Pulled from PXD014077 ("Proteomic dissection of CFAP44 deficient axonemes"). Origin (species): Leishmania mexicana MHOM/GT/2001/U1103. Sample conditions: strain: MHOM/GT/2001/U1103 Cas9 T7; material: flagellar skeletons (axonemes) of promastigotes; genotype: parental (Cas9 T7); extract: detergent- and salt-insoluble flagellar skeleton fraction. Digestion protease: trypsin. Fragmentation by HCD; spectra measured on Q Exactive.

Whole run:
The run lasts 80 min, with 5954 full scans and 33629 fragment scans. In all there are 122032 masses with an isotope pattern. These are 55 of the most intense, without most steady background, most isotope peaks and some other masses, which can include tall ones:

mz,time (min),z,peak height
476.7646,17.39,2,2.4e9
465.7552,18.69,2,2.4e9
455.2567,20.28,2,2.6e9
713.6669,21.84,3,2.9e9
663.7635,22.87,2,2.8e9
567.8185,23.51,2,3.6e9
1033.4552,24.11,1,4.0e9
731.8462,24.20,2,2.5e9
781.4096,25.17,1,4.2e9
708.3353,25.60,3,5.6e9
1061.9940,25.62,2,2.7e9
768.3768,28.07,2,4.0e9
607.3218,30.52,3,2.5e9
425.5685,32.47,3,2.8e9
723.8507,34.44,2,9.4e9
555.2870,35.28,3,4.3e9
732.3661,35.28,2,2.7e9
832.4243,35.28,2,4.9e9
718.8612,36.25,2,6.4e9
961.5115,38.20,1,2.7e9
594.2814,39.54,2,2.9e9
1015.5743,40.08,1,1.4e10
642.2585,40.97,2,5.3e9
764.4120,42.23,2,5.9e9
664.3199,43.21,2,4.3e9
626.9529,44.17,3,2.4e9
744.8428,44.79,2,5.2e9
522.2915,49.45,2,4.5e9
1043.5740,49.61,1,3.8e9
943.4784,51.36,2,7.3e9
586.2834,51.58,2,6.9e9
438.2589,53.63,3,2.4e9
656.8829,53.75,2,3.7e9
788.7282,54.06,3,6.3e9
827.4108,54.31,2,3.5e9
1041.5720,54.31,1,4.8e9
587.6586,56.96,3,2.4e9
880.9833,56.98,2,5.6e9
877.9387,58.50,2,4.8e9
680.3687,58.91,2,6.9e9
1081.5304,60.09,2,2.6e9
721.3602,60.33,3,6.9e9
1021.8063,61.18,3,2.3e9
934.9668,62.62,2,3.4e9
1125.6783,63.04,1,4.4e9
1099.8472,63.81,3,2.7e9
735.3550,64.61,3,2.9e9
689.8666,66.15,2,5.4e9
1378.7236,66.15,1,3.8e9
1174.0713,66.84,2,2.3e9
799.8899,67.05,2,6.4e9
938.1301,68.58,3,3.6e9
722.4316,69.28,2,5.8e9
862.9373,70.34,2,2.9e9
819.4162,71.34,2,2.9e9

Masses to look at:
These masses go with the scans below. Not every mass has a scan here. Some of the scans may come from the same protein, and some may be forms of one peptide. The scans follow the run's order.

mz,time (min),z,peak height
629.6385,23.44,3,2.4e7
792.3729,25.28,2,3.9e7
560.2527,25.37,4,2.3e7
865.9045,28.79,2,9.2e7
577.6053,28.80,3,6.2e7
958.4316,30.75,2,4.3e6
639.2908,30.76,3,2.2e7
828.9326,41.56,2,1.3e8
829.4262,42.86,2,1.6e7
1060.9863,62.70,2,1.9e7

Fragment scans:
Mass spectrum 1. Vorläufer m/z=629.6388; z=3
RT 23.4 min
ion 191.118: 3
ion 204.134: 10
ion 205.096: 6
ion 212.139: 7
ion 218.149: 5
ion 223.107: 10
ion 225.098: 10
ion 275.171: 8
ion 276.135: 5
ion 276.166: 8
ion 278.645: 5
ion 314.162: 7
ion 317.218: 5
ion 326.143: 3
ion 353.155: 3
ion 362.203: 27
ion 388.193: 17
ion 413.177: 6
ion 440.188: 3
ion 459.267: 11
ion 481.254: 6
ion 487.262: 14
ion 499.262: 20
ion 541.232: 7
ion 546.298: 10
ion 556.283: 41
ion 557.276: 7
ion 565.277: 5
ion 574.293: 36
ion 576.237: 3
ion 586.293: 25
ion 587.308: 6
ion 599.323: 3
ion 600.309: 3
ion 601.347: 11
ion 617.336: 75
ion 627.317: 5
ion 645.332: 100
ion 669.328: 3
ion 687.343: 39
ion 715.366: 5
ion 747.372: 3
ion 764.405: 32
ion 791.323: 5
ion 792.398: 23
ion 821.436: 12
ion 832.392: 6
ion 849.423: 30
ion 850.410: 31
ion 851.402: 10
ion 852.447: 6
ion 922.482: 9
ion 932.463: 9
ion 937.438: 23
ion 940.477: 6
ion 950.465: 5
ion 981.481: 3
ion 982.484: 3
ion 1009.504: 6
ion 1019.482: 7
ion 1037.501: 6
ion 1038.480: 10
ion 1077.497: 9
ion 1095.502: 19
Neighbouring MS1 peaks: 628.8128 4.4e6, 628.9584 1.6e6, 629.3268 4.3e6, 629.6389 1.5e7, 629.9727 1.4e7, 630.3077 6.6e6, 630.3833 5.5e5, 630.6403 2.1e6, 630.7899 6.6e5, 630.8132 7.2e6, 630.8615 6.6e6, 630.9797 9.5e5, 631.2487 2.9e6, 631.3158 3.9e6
Likeliest peptide: RGSSVSAFGTSYTSHSGAK
Assignment confidence: high, 99%
Other possibilities: none in contention
Assignments:
mz,ion
205.096,internal-FG
218.149,y2
225.098,internal-SH
275.171,y3
276.135,internal-AFG
278.645,b6-H2O++
314.162,b7-H2O++
326.143,internal-TSH
353.155,internal-HSGA
362.203,y4
388.193,b4
413.177,internal-TSHS
459.267,a5
481.254,y5-H2O
487.262,b5
499.262,y5
546.298,a6
556.283,b6-H2O
574.293,b6
586.293,y6
617.336,a7
627.317,b7-H2O
645.332,b7
669.328,y7-H2O
687.343,y7
764.405,a8
792.398,b8
832.392,b9-NH3
849.423,b9
850.410,y8
932.463,b10-H2O
937.438,y9
950.465,b10
1009.504,a11
1019.482,b11-H2O
1037.501,b11
1038.480,y10
1077.497,y11-H2O
1095.502,y11

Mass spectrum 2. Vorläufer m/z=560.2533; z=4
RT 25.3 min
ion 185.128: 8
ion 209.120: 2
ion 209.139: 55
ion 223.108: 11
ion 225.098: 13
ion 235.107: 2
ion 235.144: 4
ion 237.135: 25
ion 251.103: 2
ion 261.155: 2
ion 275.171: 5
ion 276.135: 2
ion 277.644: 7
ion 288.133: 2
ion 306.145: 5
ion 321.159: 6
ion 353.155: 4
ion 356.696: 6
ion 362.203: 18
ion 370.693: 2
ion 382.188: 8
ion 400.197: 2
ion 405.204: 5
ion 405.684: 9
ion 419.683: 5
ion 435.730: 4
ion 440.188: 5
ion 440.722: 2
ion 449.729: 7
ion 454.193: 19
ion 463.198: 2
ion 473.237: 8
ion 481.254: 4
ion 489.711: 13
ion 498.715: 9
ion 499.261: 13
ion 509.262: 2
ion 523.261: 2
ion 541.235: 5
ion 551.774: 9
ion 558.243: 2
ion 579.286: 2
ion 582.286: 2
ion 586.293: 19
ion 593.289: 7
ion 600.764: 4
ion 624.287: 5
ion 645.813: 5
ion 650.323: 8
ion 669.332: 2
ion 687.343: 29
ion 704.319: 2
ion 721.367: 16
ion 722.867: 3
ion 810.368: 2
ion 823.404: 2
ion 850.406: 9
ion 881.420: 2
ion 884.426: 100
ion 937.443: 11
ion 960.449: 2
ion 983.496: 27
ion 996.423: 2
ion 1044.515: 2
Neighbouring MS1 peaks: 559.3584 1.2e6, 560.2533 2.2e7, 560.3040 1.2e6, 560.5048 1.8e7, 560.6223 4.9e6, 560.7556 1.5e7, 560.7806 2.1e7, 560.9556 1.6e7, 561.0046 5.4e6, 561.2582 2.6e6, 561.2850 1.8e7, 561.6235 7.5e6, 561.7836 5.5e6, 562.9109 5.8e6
Compared with scan 1, this peptide measures about 351.09 Da heavier. The peaks in common include that scan's y3, y4, y5, y6, y7, y8 and y9. Moved by the same mass: that scan's b7 to 996.423 (b9 here).
Likeliest peptide: DRRGS(+79.97)SVSAFGTSYTSHSGAK
Assignment confidence: medium, 80%
Other possibilities: DRRGSS(+79.97)VSAFGTSYTSHSGAK - very low, 15%
Assignments (top candidate):
mz,ion
275.171,y3
276.135,internal-AFG
277.644,b5-H3PO4++
288.133,internal-SAF-H2O
306.145,internal-SAF
321.159,b6-H3PO4++
353.155,internal-HSGA
362.203,y4
370.693,b7-H3PO4++
419.683,b7++
449.729,b9-H3PO4++
454.193,b8-H2O++
463.198,b8++
481.254,y5-H2O
489.711,b9-H2O++
498.715,b9++
499.261,y5
523.261,b10-H3PO4++
551.774,b11-H3PO4++
586.293,y6
600.764,b11++
645.813,b13-H3PO4++
669.332,y7-H2O
687.343,y7
850.406,y8
937.443,y9
996.423,b9

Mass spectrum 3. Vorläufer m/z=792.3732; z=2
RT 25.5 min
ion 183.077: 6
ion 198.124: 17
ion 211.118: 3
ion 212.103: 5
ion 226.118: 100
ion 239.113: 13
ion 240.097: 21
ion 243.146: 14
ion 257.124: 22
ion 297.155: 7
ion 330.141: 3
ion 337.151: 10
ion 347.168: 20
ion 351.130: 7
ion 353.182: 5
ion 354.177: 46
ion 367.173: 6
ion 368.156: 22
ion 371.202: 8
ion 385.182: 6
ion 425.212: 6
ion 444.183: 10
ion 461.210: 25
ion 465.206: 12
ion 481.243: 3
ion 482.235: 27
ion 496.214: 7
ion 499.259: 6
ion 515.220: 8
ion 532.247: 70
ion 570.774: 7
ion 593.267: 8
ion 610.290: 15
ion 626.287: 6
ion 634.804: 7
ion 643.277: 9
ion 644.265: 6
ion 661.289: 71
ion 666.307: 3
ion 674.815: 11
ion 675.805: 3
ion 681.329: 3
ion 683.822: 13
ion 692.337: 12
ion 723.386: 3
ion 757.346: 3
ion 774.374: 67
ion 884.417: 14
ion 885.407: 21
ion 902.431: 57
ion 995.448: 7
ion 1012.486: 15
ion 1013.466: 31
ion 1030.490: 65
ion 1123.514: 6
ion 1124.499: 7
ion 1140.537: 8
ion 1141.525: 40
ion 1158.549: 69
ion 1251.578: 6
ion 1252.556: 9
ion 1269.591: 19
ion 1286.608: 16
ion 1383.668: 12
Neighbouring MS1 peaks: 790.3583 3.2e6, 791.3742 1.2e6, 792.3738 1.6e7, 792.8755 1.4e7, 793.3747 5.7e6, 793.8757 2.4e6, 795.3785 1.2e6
Likeliest peptide: (+42.01)-SAPQQQQLEANGDR
Assignment confidence: high, 99%
Other possibilities: none in contention
Assignments:
mz,ion
183.077,b2-H2O
198.124,internal-PQ-CO
226.118,internal-PQ
257.124,internal-QQ
297.155,internal-APQ
330.141,y3-NH3
347.168,y3
354.177,internal-PQQ
385.182,internal-QQQ
425.212,internal-APQQ
444.183,y4-NH3
461.210,y4
482.235,internal-PQQQ
515.220,y5-NH3
532.247,y5
570.774,y10-H2O++
610.290,internal-PQQQQ
634.804,y11-H2O++
643.277,y6-H2O
644.265,y6-NH3
661.289,y6
683.822,y12-NH3++
692.337,y12++
757.346,y7-NH3
774.374,y7
884.417,y8-H2O
885.407,y8-NH3
902.431,y8
1012.486,y9-H2O
1013.466,y9-NH3
1030.490,y9
1140.537,y10-H2O
1141.525,y10-NH3
1158.549,y10
1269.591,y11-NH3
1286.608,y11
1383.668,y12

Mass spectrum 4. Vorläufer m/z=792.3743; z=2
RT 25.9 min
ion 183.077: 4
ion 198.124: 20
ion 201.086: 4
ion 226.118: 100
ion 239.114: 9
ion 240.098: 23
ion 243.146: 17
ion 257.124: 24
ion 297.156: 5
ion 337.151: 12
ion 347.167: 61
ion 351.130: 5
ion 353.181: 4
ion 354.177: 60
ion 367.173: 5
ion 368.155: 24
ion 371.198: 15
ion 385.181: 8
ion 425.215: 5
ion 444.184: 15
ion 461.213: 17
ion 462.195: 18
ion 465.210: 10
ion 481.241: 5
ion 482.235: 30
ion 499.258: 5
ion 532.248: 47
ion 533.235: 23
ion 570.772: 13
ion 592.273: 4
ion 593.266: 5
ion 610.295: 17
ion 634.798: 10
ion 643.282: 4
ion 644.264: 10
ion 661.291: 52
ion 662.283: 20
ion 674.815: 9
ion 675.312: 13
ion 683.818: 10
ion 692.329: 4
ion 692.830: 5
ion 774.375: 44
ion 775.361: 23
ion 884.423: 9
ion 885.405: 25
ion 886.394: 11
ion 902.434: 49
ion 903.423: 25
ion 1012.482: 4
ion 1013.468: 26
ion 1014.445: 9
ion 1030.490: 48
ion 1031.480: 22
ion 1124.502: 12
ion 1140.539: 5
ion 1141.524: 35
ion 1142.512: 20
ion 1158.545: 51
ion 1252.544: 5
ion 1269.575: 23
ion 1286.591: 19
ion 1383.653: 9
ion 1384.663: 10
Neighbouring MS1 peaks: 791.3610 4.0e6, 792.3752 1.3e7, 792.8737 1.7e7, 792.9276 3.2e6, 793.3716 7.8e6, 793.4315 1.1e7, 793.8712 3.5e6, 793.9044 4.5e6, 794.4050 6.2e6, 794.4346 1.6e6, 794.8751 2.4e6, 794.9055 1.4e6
Same precursor as scan 3 and at about the same time. Shared peaks include scan 3's y6, y7, y8, y9, y10, y11, y12 and y12++.
Likeliest peptide: (+42.01)-SAPQQQQLEANGDR
Assignment confidence: high, 99%
Other possibilities: none in contention
Assignments:
mz,ion
183.077,b2-H2O
198.124,internal-PQ-CO
201.086,b2
226.118,internal-PQ
257.124,internal-QQ
297.156,internal-APQ
347.167,y3
354.177,internal-PQQ
385.181,internal-QQQ
425.215,internal-APQQ
444.184,y4-NH3
461.213,y4
482.235,internal-PQQQ
532.248,y5
570.772,y10-H2O++
610.295,internal-PQQQQ
634.798,y11-H2O++
643.282,y6-H2O
644.264,y6-NH3
661.291,y6
683.818,y12-NH3++
692.329,y12++
692.830,y12++ M+1
774.375,y7
884.423,y8-H2O
885.405,y8-NH3
902.434,y8
1012.482,y9-H2O
1013.468,y9-NH3
1030.490,y9
1140.539,y10-H2O
1141.524,y10-NH3
1158.545,y10
1269.575,y11-NH3
1286.591,y11
1383.653,y12
1384.663,y12 M+1

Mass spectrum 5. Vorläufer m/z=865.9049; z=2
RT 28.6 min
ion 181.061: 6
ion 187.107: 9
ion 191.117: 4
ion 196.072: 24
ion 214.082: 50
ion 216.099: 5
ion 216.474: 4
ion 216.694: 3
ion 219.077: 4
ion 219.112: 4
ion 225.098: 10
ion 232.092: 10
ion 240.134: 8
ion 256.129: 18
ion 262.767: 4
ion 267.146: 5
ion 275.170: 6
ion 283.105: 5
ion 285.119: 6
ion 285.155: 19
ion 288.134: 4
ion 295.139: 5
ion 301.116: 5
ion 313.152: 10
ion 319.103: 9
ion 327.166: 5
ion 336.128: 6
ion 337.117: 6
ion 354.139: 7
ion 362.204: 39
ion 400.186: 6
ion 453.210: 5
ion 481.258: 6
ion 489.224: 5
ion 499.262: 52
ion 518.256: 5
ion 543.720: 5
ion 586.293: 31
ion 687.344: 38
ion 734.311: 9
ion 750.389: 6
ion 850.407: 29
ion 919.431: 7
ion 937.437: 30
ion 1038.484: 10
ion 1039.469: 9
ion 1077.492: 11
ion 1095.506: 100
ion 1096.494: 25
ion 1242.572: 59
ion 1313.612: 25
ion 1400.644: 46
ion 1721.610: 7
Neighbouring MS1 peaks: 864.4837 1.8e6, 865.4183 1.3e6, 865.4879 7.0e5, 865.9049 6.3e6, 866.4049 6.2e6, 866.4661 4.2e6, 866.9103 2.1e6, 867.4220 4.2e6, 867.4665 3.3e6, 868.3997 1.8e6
Against scan 1, this peptide measures about 156.10 Da lighter. Recurring here: that scan's y4, y5, y6, y7, y8, y9, y10 and y11. Moved by the same mass: scan 1's b4 to 232.092 (b3 here), b7 to 489.224 (b6 here).
Likeliest peptide: GSSVSAFGTSYTSHSGAK
Assignment confidence: high, 99%
Other possibilities: none in contention
Assignments:
mz,ion
187.107,internal-SV
191.117,internal-AF-CO
214.082,b3-H2O
216.099,internal-SGA
219.112,internal-AF
225.098,internal-SH
232.092,b3
275.170,y3
313.152,b4-H2O
362.204,y4
400.186,b5-H2O
481.258,y5-H2O
489.224,b6
499.262,y5
586.293,y6
687.344,y7
850.407,y8
919.431,y9-H2O
937.437,y9
1038.484,y10
1077.492,y11-H2O
1095.506,y11
1242.572,y12
1313.612,y13
1400.644,y14

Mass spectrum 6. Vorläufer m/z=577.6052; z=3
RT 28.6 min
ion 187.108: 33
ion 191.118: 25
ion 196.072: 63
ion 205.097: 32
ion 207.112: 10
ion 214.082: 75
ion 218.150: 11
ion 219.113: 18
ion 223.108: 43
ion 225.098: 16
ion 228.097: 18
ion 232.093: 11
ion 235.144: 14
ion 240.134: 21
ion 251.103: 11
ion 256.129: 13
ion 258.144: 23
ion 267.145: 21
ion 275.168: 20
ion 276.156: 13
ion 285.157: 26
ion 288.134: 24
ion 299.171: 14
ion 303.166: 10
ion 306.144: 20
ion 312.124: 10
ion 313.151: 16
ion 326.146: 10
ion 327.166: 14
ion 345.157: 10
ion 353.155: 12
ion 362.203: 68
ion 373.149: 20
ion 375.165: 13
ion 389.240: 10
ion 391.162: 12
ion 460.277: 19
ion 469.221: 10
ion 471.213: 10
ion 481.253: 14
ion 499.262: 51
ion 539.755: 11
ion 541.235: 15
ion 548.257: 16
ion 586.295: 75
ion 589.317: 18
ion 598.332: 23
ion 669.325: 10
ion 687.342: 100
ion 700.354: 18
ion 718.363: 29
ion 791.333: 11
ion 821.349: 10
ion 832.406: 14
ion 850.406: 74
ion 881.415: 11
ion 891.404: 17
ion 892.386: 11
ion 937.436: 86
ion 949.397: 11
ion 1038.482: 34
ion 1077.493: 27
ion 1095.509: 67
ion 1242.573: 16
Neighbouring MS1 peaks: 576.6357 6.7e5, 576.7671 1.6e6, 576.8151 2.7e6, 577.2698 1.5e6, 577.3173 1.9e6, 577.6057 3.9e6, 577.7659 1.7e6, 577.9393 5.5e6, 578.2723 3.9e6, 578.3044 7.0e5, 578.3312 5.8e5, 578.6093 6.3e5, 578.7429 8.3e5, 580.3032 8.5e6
Same neutral mass as scan 5, at another charge and at about the same time. The peaks in common include that scan's y5, y6, y7, y8, y9, y10, y11 and y12.
Likeliest peptide: GSSVSAFGTSYTSHSGAK
Assignment confidence: high, 99%
Other possibilities: none in contention
Assignments:
mz,ion
187.108,internal-SV
191.118,internal-AF-CO
205.097,internal-FG
214.082,b3-H2O
218.150,y2
219.113,internal-AF
223.108,internal-SY-CO
225.098,internal-SH
232.093,b3
251.103,internal-SY
258.144,y3-NH3
275.168,y3
288.134,internal-SAF-H2O
306.144,internal-SAF
313.151,b4-H2O
326.146,internal-TSH
353.155,internal-HSGA
362.203,y4
469.221,y9++
481.253,y5-H2O
499.262,y5
548.257,y11++
586.295,y6
669.325,y7-H2O
687.342,y7
850.406,y8
937.436,y9
1038.482,y10
1077.493,y11-H2O
1095.509,y11
1242.573,y12

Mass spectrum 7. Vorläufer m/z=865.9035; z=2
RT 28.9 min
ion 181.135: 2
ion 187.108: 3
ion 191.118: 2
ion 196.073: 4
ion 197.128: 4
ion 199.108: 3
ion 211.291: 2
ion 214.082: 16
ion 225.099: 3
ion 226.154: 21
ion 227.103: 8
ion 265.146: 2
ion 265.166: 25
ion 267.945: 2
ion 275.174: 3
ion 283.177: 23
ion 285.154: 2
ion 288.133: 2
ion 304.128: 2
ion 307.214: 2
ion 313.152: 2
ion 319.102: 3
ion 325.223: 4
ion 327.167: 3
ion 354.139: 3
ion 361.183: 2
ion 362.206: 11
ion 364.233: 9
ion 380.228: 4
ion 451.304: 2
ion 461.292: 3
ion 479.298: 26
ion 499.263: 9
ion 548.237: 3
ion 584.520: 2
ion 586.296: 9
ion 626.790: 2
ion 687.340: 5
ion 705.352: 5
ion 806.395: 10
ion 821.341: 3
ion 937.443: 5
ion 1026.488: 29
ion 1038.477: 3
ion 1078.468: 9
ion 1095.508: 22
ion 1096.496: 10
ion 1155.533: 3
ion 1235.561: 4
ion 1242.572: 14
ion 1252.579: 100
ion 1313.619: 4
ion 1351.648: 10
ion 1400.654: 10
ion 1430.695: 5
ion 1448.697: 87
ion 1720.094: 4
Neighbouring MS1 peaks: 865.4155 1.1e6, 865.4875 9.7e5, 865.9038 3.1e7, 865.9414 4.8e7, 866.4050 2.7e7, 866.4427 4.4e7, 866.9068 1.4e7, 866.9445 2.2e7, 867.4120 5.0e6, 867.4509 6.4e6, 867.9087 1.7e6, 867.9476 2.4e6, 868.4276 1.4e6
The same neutral mass as scan 6, in a different charge state and at about the same time. Recurring here: that scan's y4, y5, y6, y7, y9, y10, y11 and y12.
Likeliest peptide: GSSVSAFGTSYTSHSGAK
Assignment confidence: high, 99%
Other possibilities: none in contention
Assignments:
mz,ion
214.082,b3-H2O
275.174,y3
313.152,b4-H2O
362.206,y4
499.263,y5
586.296,y6
687.340,y7
937.443,y9
1038.477,y10
1078.468,y11-NH3
1095.508,y11
1242.572,y12
1313.619,y13
1400.654,y14
Likely also present: GPKPVPEGYTSGSIADR [z=2] - b3 283.177, y3 361.183, b4 380.228, b5 479.298, y7 705.352, y10 1026.488, y11 1155.533, y12 1252.579, y13 1351.648, y14 1448.697

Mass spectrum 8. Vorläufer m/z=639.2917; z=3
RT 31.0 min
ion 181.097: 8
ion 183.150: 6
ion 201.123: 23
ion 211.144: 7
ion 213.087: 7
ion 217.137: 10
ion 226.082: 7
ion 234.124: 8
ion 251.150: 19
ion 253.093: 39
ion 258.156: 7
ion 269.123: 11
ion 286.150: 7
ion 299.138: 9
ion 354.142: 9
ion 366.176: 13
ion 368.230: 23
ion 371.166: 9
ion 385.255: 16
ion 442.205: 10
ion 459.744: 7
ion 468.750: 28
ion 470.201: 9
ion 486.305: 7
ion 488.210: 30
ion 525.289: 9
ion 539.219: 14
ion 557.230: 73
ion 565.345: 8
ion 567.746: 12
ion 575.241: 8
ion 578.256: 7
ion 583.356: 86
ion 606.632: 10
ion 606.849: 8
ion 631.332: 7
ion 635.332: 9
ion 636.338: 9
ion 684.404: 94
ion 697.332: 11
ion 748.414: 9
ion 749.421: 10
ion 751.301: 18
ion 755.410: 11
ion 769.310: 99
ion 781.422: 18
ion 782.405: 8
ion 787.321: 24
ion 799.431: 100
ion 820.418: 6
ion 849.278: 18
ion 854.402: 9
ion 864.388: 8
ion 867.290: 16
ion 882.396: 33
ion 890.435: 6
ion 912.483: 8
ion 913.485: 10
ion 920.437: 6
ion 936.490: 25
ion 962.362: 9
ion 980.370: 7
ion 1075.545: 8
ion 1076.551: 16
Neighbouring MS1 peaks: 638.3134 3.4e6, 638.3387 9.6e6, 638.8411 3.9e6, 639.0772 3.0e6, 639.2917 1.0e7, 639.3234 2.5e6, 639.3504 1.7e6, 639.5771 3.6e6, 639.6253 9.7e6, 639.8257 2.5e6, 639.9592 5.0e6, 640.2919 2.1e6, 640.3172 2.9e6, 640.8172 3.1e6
Likeliest peptide: ERSDS(+79.97)PDIHDTPTPLR
Assignment confidence: high, 98%
Other possibilities: none in contention
Assignments:
mz,ion
183.150,internal-PL-CO
211.144,internal-PL
213.087,internal-PD
251.150,internal-IH
253.093,internal-HD
258.156,a2
269.123,b2-NH3
286.150,b2
354.142,internal-HDT
366.176,internal-DIH
368.230,y3-NH3
385.255,y3
459.744,y8-H2O++
468.750,y8++
470.201,b4-H2O
486.305,y4
488.210,b4
525.289,y9++
557.230,b5-H3PO4
565.345,y5-H2O
567.746,b10-H3PO4++
578.256,internal-PDIHD
583.356,y5
606.632,prec-H3PO4+++
631.332,y11++
684.404,y6
769.310,b7-H3PO4
781.422,y7-H2O
782.405,y7-NH3
799.431,y7
849.278,b7-H2O
867.290,b7
882.396,b8-H3PO4
936.490,y8
962.362,b8-H2O
980.370,b8

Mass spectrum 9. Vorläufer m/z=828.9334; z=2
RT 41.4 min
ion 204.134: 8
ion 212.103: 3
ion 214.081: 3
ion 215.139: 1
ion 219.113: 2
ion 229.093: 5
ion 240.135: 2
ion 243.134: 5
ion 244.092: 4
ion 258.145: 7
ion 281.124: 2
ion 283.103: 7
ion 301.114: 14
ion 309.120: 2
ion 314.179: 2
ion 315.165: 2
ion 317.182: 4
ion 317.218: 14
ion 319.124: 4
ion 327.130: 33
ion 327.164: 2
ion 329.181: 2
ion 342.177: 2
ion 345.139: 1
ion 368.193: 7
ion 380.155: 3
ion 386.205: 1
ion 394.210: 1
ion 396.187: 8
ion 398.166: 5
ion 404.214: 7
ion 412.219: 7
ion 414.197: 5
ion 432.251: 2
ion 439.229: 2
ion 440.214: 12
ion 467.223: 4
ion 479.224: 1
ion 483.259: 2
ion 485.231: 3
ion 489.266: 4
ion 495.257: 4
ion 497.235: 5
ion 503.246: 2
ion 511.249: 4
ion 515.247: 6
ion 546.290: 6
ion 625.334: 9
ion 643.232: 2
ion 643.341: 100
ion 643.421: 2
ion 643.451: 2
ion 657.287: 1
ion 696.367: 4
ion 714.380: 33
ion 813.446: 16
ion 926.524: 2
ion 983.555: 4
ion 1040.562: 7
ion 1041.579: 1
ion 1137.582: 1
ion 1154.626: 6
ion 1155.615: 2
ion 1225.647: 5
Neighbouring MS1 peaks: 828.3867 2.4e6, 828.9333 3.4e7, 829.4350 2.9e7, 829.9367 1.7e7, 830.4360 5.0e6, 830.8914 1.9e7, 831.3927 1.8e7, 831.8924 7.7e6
Likeliest peptide: SSSGLANGGIVAPGGDIGK
Assignment confidence: high, 99%
Other possibilities: none in contention
Assignments:
mz,ion
204.134,y2
212.103,internal-PGG
229.093,internal-NGG
240.135,internal-SGL-H2O
244.092,b3-H2O
258.145,internal-SGL
301.114,b4-H2O
317.218,y3
319.124,b4
327.130,internal-PGGD
329.181,internal-SGLA
342.177,internal-NGGI
414.197,b5-H2O
432.251,y4
440.214,internal-PGGDI
485.231,b6-H2O
489.266,y5
497.235,internal-PGGDIG
503.246,b6
546.290,y6
625.334,y7-H2O
643.341,y7
657.287,b8-NH3
696.367,y8-H2O
714.380,y8
813.446,y9
926.524,y10
983.555,y11
1040.562,y12
1137.582,y13-NH3
1154.626,y13
1225.647,y14

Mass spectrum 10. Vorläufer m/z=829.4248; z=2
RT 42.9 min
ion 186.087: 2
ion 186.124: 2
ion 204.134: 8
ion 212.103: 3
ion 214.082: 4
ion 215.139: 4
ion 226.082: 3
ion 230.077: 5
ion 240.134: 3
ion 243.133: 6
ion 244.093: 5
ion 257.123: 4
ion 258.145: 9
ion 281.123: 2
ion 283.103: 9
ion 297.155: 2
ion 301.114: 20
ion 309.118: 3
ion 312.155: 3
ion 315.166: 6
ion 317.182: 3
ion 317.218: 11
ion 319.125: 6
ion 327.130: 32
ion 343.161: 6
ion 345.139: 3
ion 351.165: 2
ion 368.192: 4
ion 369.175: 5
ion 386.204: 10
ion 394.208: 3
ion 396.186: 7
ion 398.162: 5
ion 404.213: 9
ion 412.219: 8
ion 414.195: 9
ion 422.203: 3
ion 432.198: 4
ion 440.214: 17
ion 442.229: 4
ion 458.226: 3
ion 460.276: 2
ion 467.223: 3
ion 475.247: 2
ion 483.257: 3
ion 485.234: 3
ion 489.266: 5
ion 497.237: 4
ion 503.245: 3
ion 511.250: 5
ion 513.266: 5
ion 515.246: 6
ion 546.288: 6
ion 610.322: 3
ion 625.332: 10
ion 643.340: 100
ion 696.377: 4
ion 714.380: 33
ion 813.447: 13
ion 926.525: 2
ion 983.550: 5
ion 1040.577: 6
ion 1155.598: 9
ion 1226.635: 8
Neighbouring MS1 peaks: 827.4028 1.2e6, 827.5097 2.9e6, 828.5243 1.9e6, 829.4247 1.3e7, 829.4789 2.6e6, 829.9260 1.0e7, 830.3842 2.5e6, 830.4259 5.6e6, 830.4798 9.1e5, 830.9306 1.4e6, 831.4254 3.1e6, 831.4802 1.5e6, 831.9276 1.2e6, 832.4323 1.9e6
Relative to scan 9, the neutral mass is about 0.98 Da heavier. Shared peaks include that scan's y5, y6, y7, y8, y9, y10, y11 and y12. Shifted by that mass: that scan's y13 to 1155.598, y14 to 1226.635.
Likeliest peptide: SSSGLAN(+0.98)GGIVAPGGDIGK
Assignment confidence: fairly high, 90%
Other possibilities: none in contention
Assignments:
mz,ion
186.124,y2-H2O
204.134,y2
212.103,internal-PGG
230.077,internal-N(+0.98)GG
240.134,internal-SGL-H2O
244.093,b3-H2O
258.145,internal-SGL
301.114,b4-H2O
317.218,y3
319.125,b4
327.130,internal-PGGD
343.161,internal-N(+0.98)GGI
414.195,b5-H2O
440.214,internal-PGGDI
475.247,a6
485.234,b6-H2O
489.266,y5
497.237,internal-PGGDIG
503.245,b6
546.288,y6
625.332,y7-H2O
643.340,y7
714.380,y8
813.447,y9
926.525,y10
983.550,y11
1040.577,y12
1155.598,y13
1226.635,y14

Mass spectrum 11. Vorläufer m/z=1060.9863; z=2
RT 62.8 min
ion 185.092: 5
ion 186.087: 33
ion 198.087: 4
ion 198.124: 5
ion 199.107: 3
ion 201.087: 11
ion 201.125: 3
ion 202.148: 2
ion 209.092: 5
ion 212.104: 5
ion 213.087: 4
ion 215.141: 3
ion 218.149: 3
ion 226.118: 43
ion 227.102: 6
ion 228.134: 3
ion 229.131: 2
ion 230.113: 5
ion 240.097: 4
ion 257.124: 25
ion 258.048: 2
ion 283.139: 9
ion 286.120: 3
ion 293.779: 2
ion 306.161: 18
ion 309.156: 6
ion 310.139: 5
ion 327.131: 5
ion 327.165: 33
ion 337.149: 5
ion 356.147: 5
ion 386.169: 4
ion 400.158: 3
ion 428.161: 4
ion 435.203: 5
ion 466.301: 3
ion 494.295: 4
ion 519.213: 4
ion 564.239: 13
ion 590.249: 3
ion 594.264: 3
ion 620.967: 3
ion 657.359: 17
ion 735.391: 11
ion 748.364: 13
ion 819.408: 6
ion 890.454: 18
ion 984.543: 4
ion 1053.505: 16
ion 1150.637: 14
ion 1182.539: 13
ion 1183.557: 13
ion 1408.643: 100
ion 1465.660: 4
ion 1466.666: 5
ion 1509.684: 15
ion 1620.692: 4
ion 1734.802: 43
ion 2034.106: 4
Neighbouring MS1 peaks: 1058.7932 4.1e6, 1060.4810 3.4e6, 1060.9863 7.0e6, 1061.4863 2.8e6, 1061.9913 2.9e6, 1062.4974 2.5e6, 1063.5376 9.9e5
Likeliest peptide: NAAEPQTPEEYAAAIEEMR selected as M+1
Assignment confidence: high, 99%
Other possibilities: none in contention
Assignments:
mz,ion
186.087,b2
198.124,internal-PQ-CO
199.107,internal-TP
201.087,internal-AE
209.092,internal-EP-H2O
212.104,internal-QT-H2O
226.118,internal-PQ
227.102,internal-EP
229.131,a3
230.113,internal-QT
240.097,b3-NH3
257.124,b3
306.161,y2
309.156,internal-PQT-H2O
327.165,internal-PQT
356.147,internal-PEE
386.169,b4
435.203,y3
519.213,internal-PEEY
564.239,y4
590.249,internal-PEEYA
748.364,y6
819.408,y7
890.454,y8
1053.505,y9
1182.539,y10
1408.643,y12
1509.684,y13
1620.692,y14-NH3
1734.802,y15

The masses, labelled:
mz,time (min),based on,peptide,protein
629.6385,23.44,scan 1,RGSSVSAFGTSYTSHSGAK,Uncharacterized protein (E9AVQ7)
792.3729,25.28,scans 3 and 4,(+42.01)-SAPQQQQLEANGDR,Uncharacterized protein (E9AVQ7)
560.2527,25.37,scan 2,DRRGS(+79.97)SVSAFGTSYTSHSGAK (site uncertain),Uncharacterized protein (E9AVQ7)
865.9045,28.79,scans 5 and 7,GSSVSAFGTSYTSHSGAK,Uncharacterized protein (E9AVQ7)
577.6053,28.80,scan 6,GSSVSAFGTSYTSHSGAK,Uncharacterized protein (E9AVQ7)
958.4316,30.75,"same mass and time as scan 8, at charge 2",ERSDS(+79.97)PDIHDTPTPLR,Uncharacterized protein (E9AVQ7)
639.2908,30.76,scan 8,ERSDS(+79.97)PDIHDTPTPLR,Uncharacterized protein (E9AVQ7)
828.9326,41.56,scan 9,SSSGLANGGIVAPGGDIGK,Uncharacterized protein (E9AVQ7)
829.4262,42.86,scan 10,SSSGLAN(+0.98)GGIVAPGGDIGK,Uncharacterized protein (E9AVQ7)
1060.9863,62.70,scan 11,NAAEPQTPEEYAAAIEEMR selected as M+1,Uncharacterized protein (E9AVQ7)

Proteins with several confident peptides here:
- Scans 1, 2, 3, 4, 5, 6, 7, 8, 9, 10 and 11: 7 peptides of Uncharacterized protein (LMXM_22_0730, E9AVQ7). These scans cover residues 2-15, 42-57 and 64-122 of its 416 residues.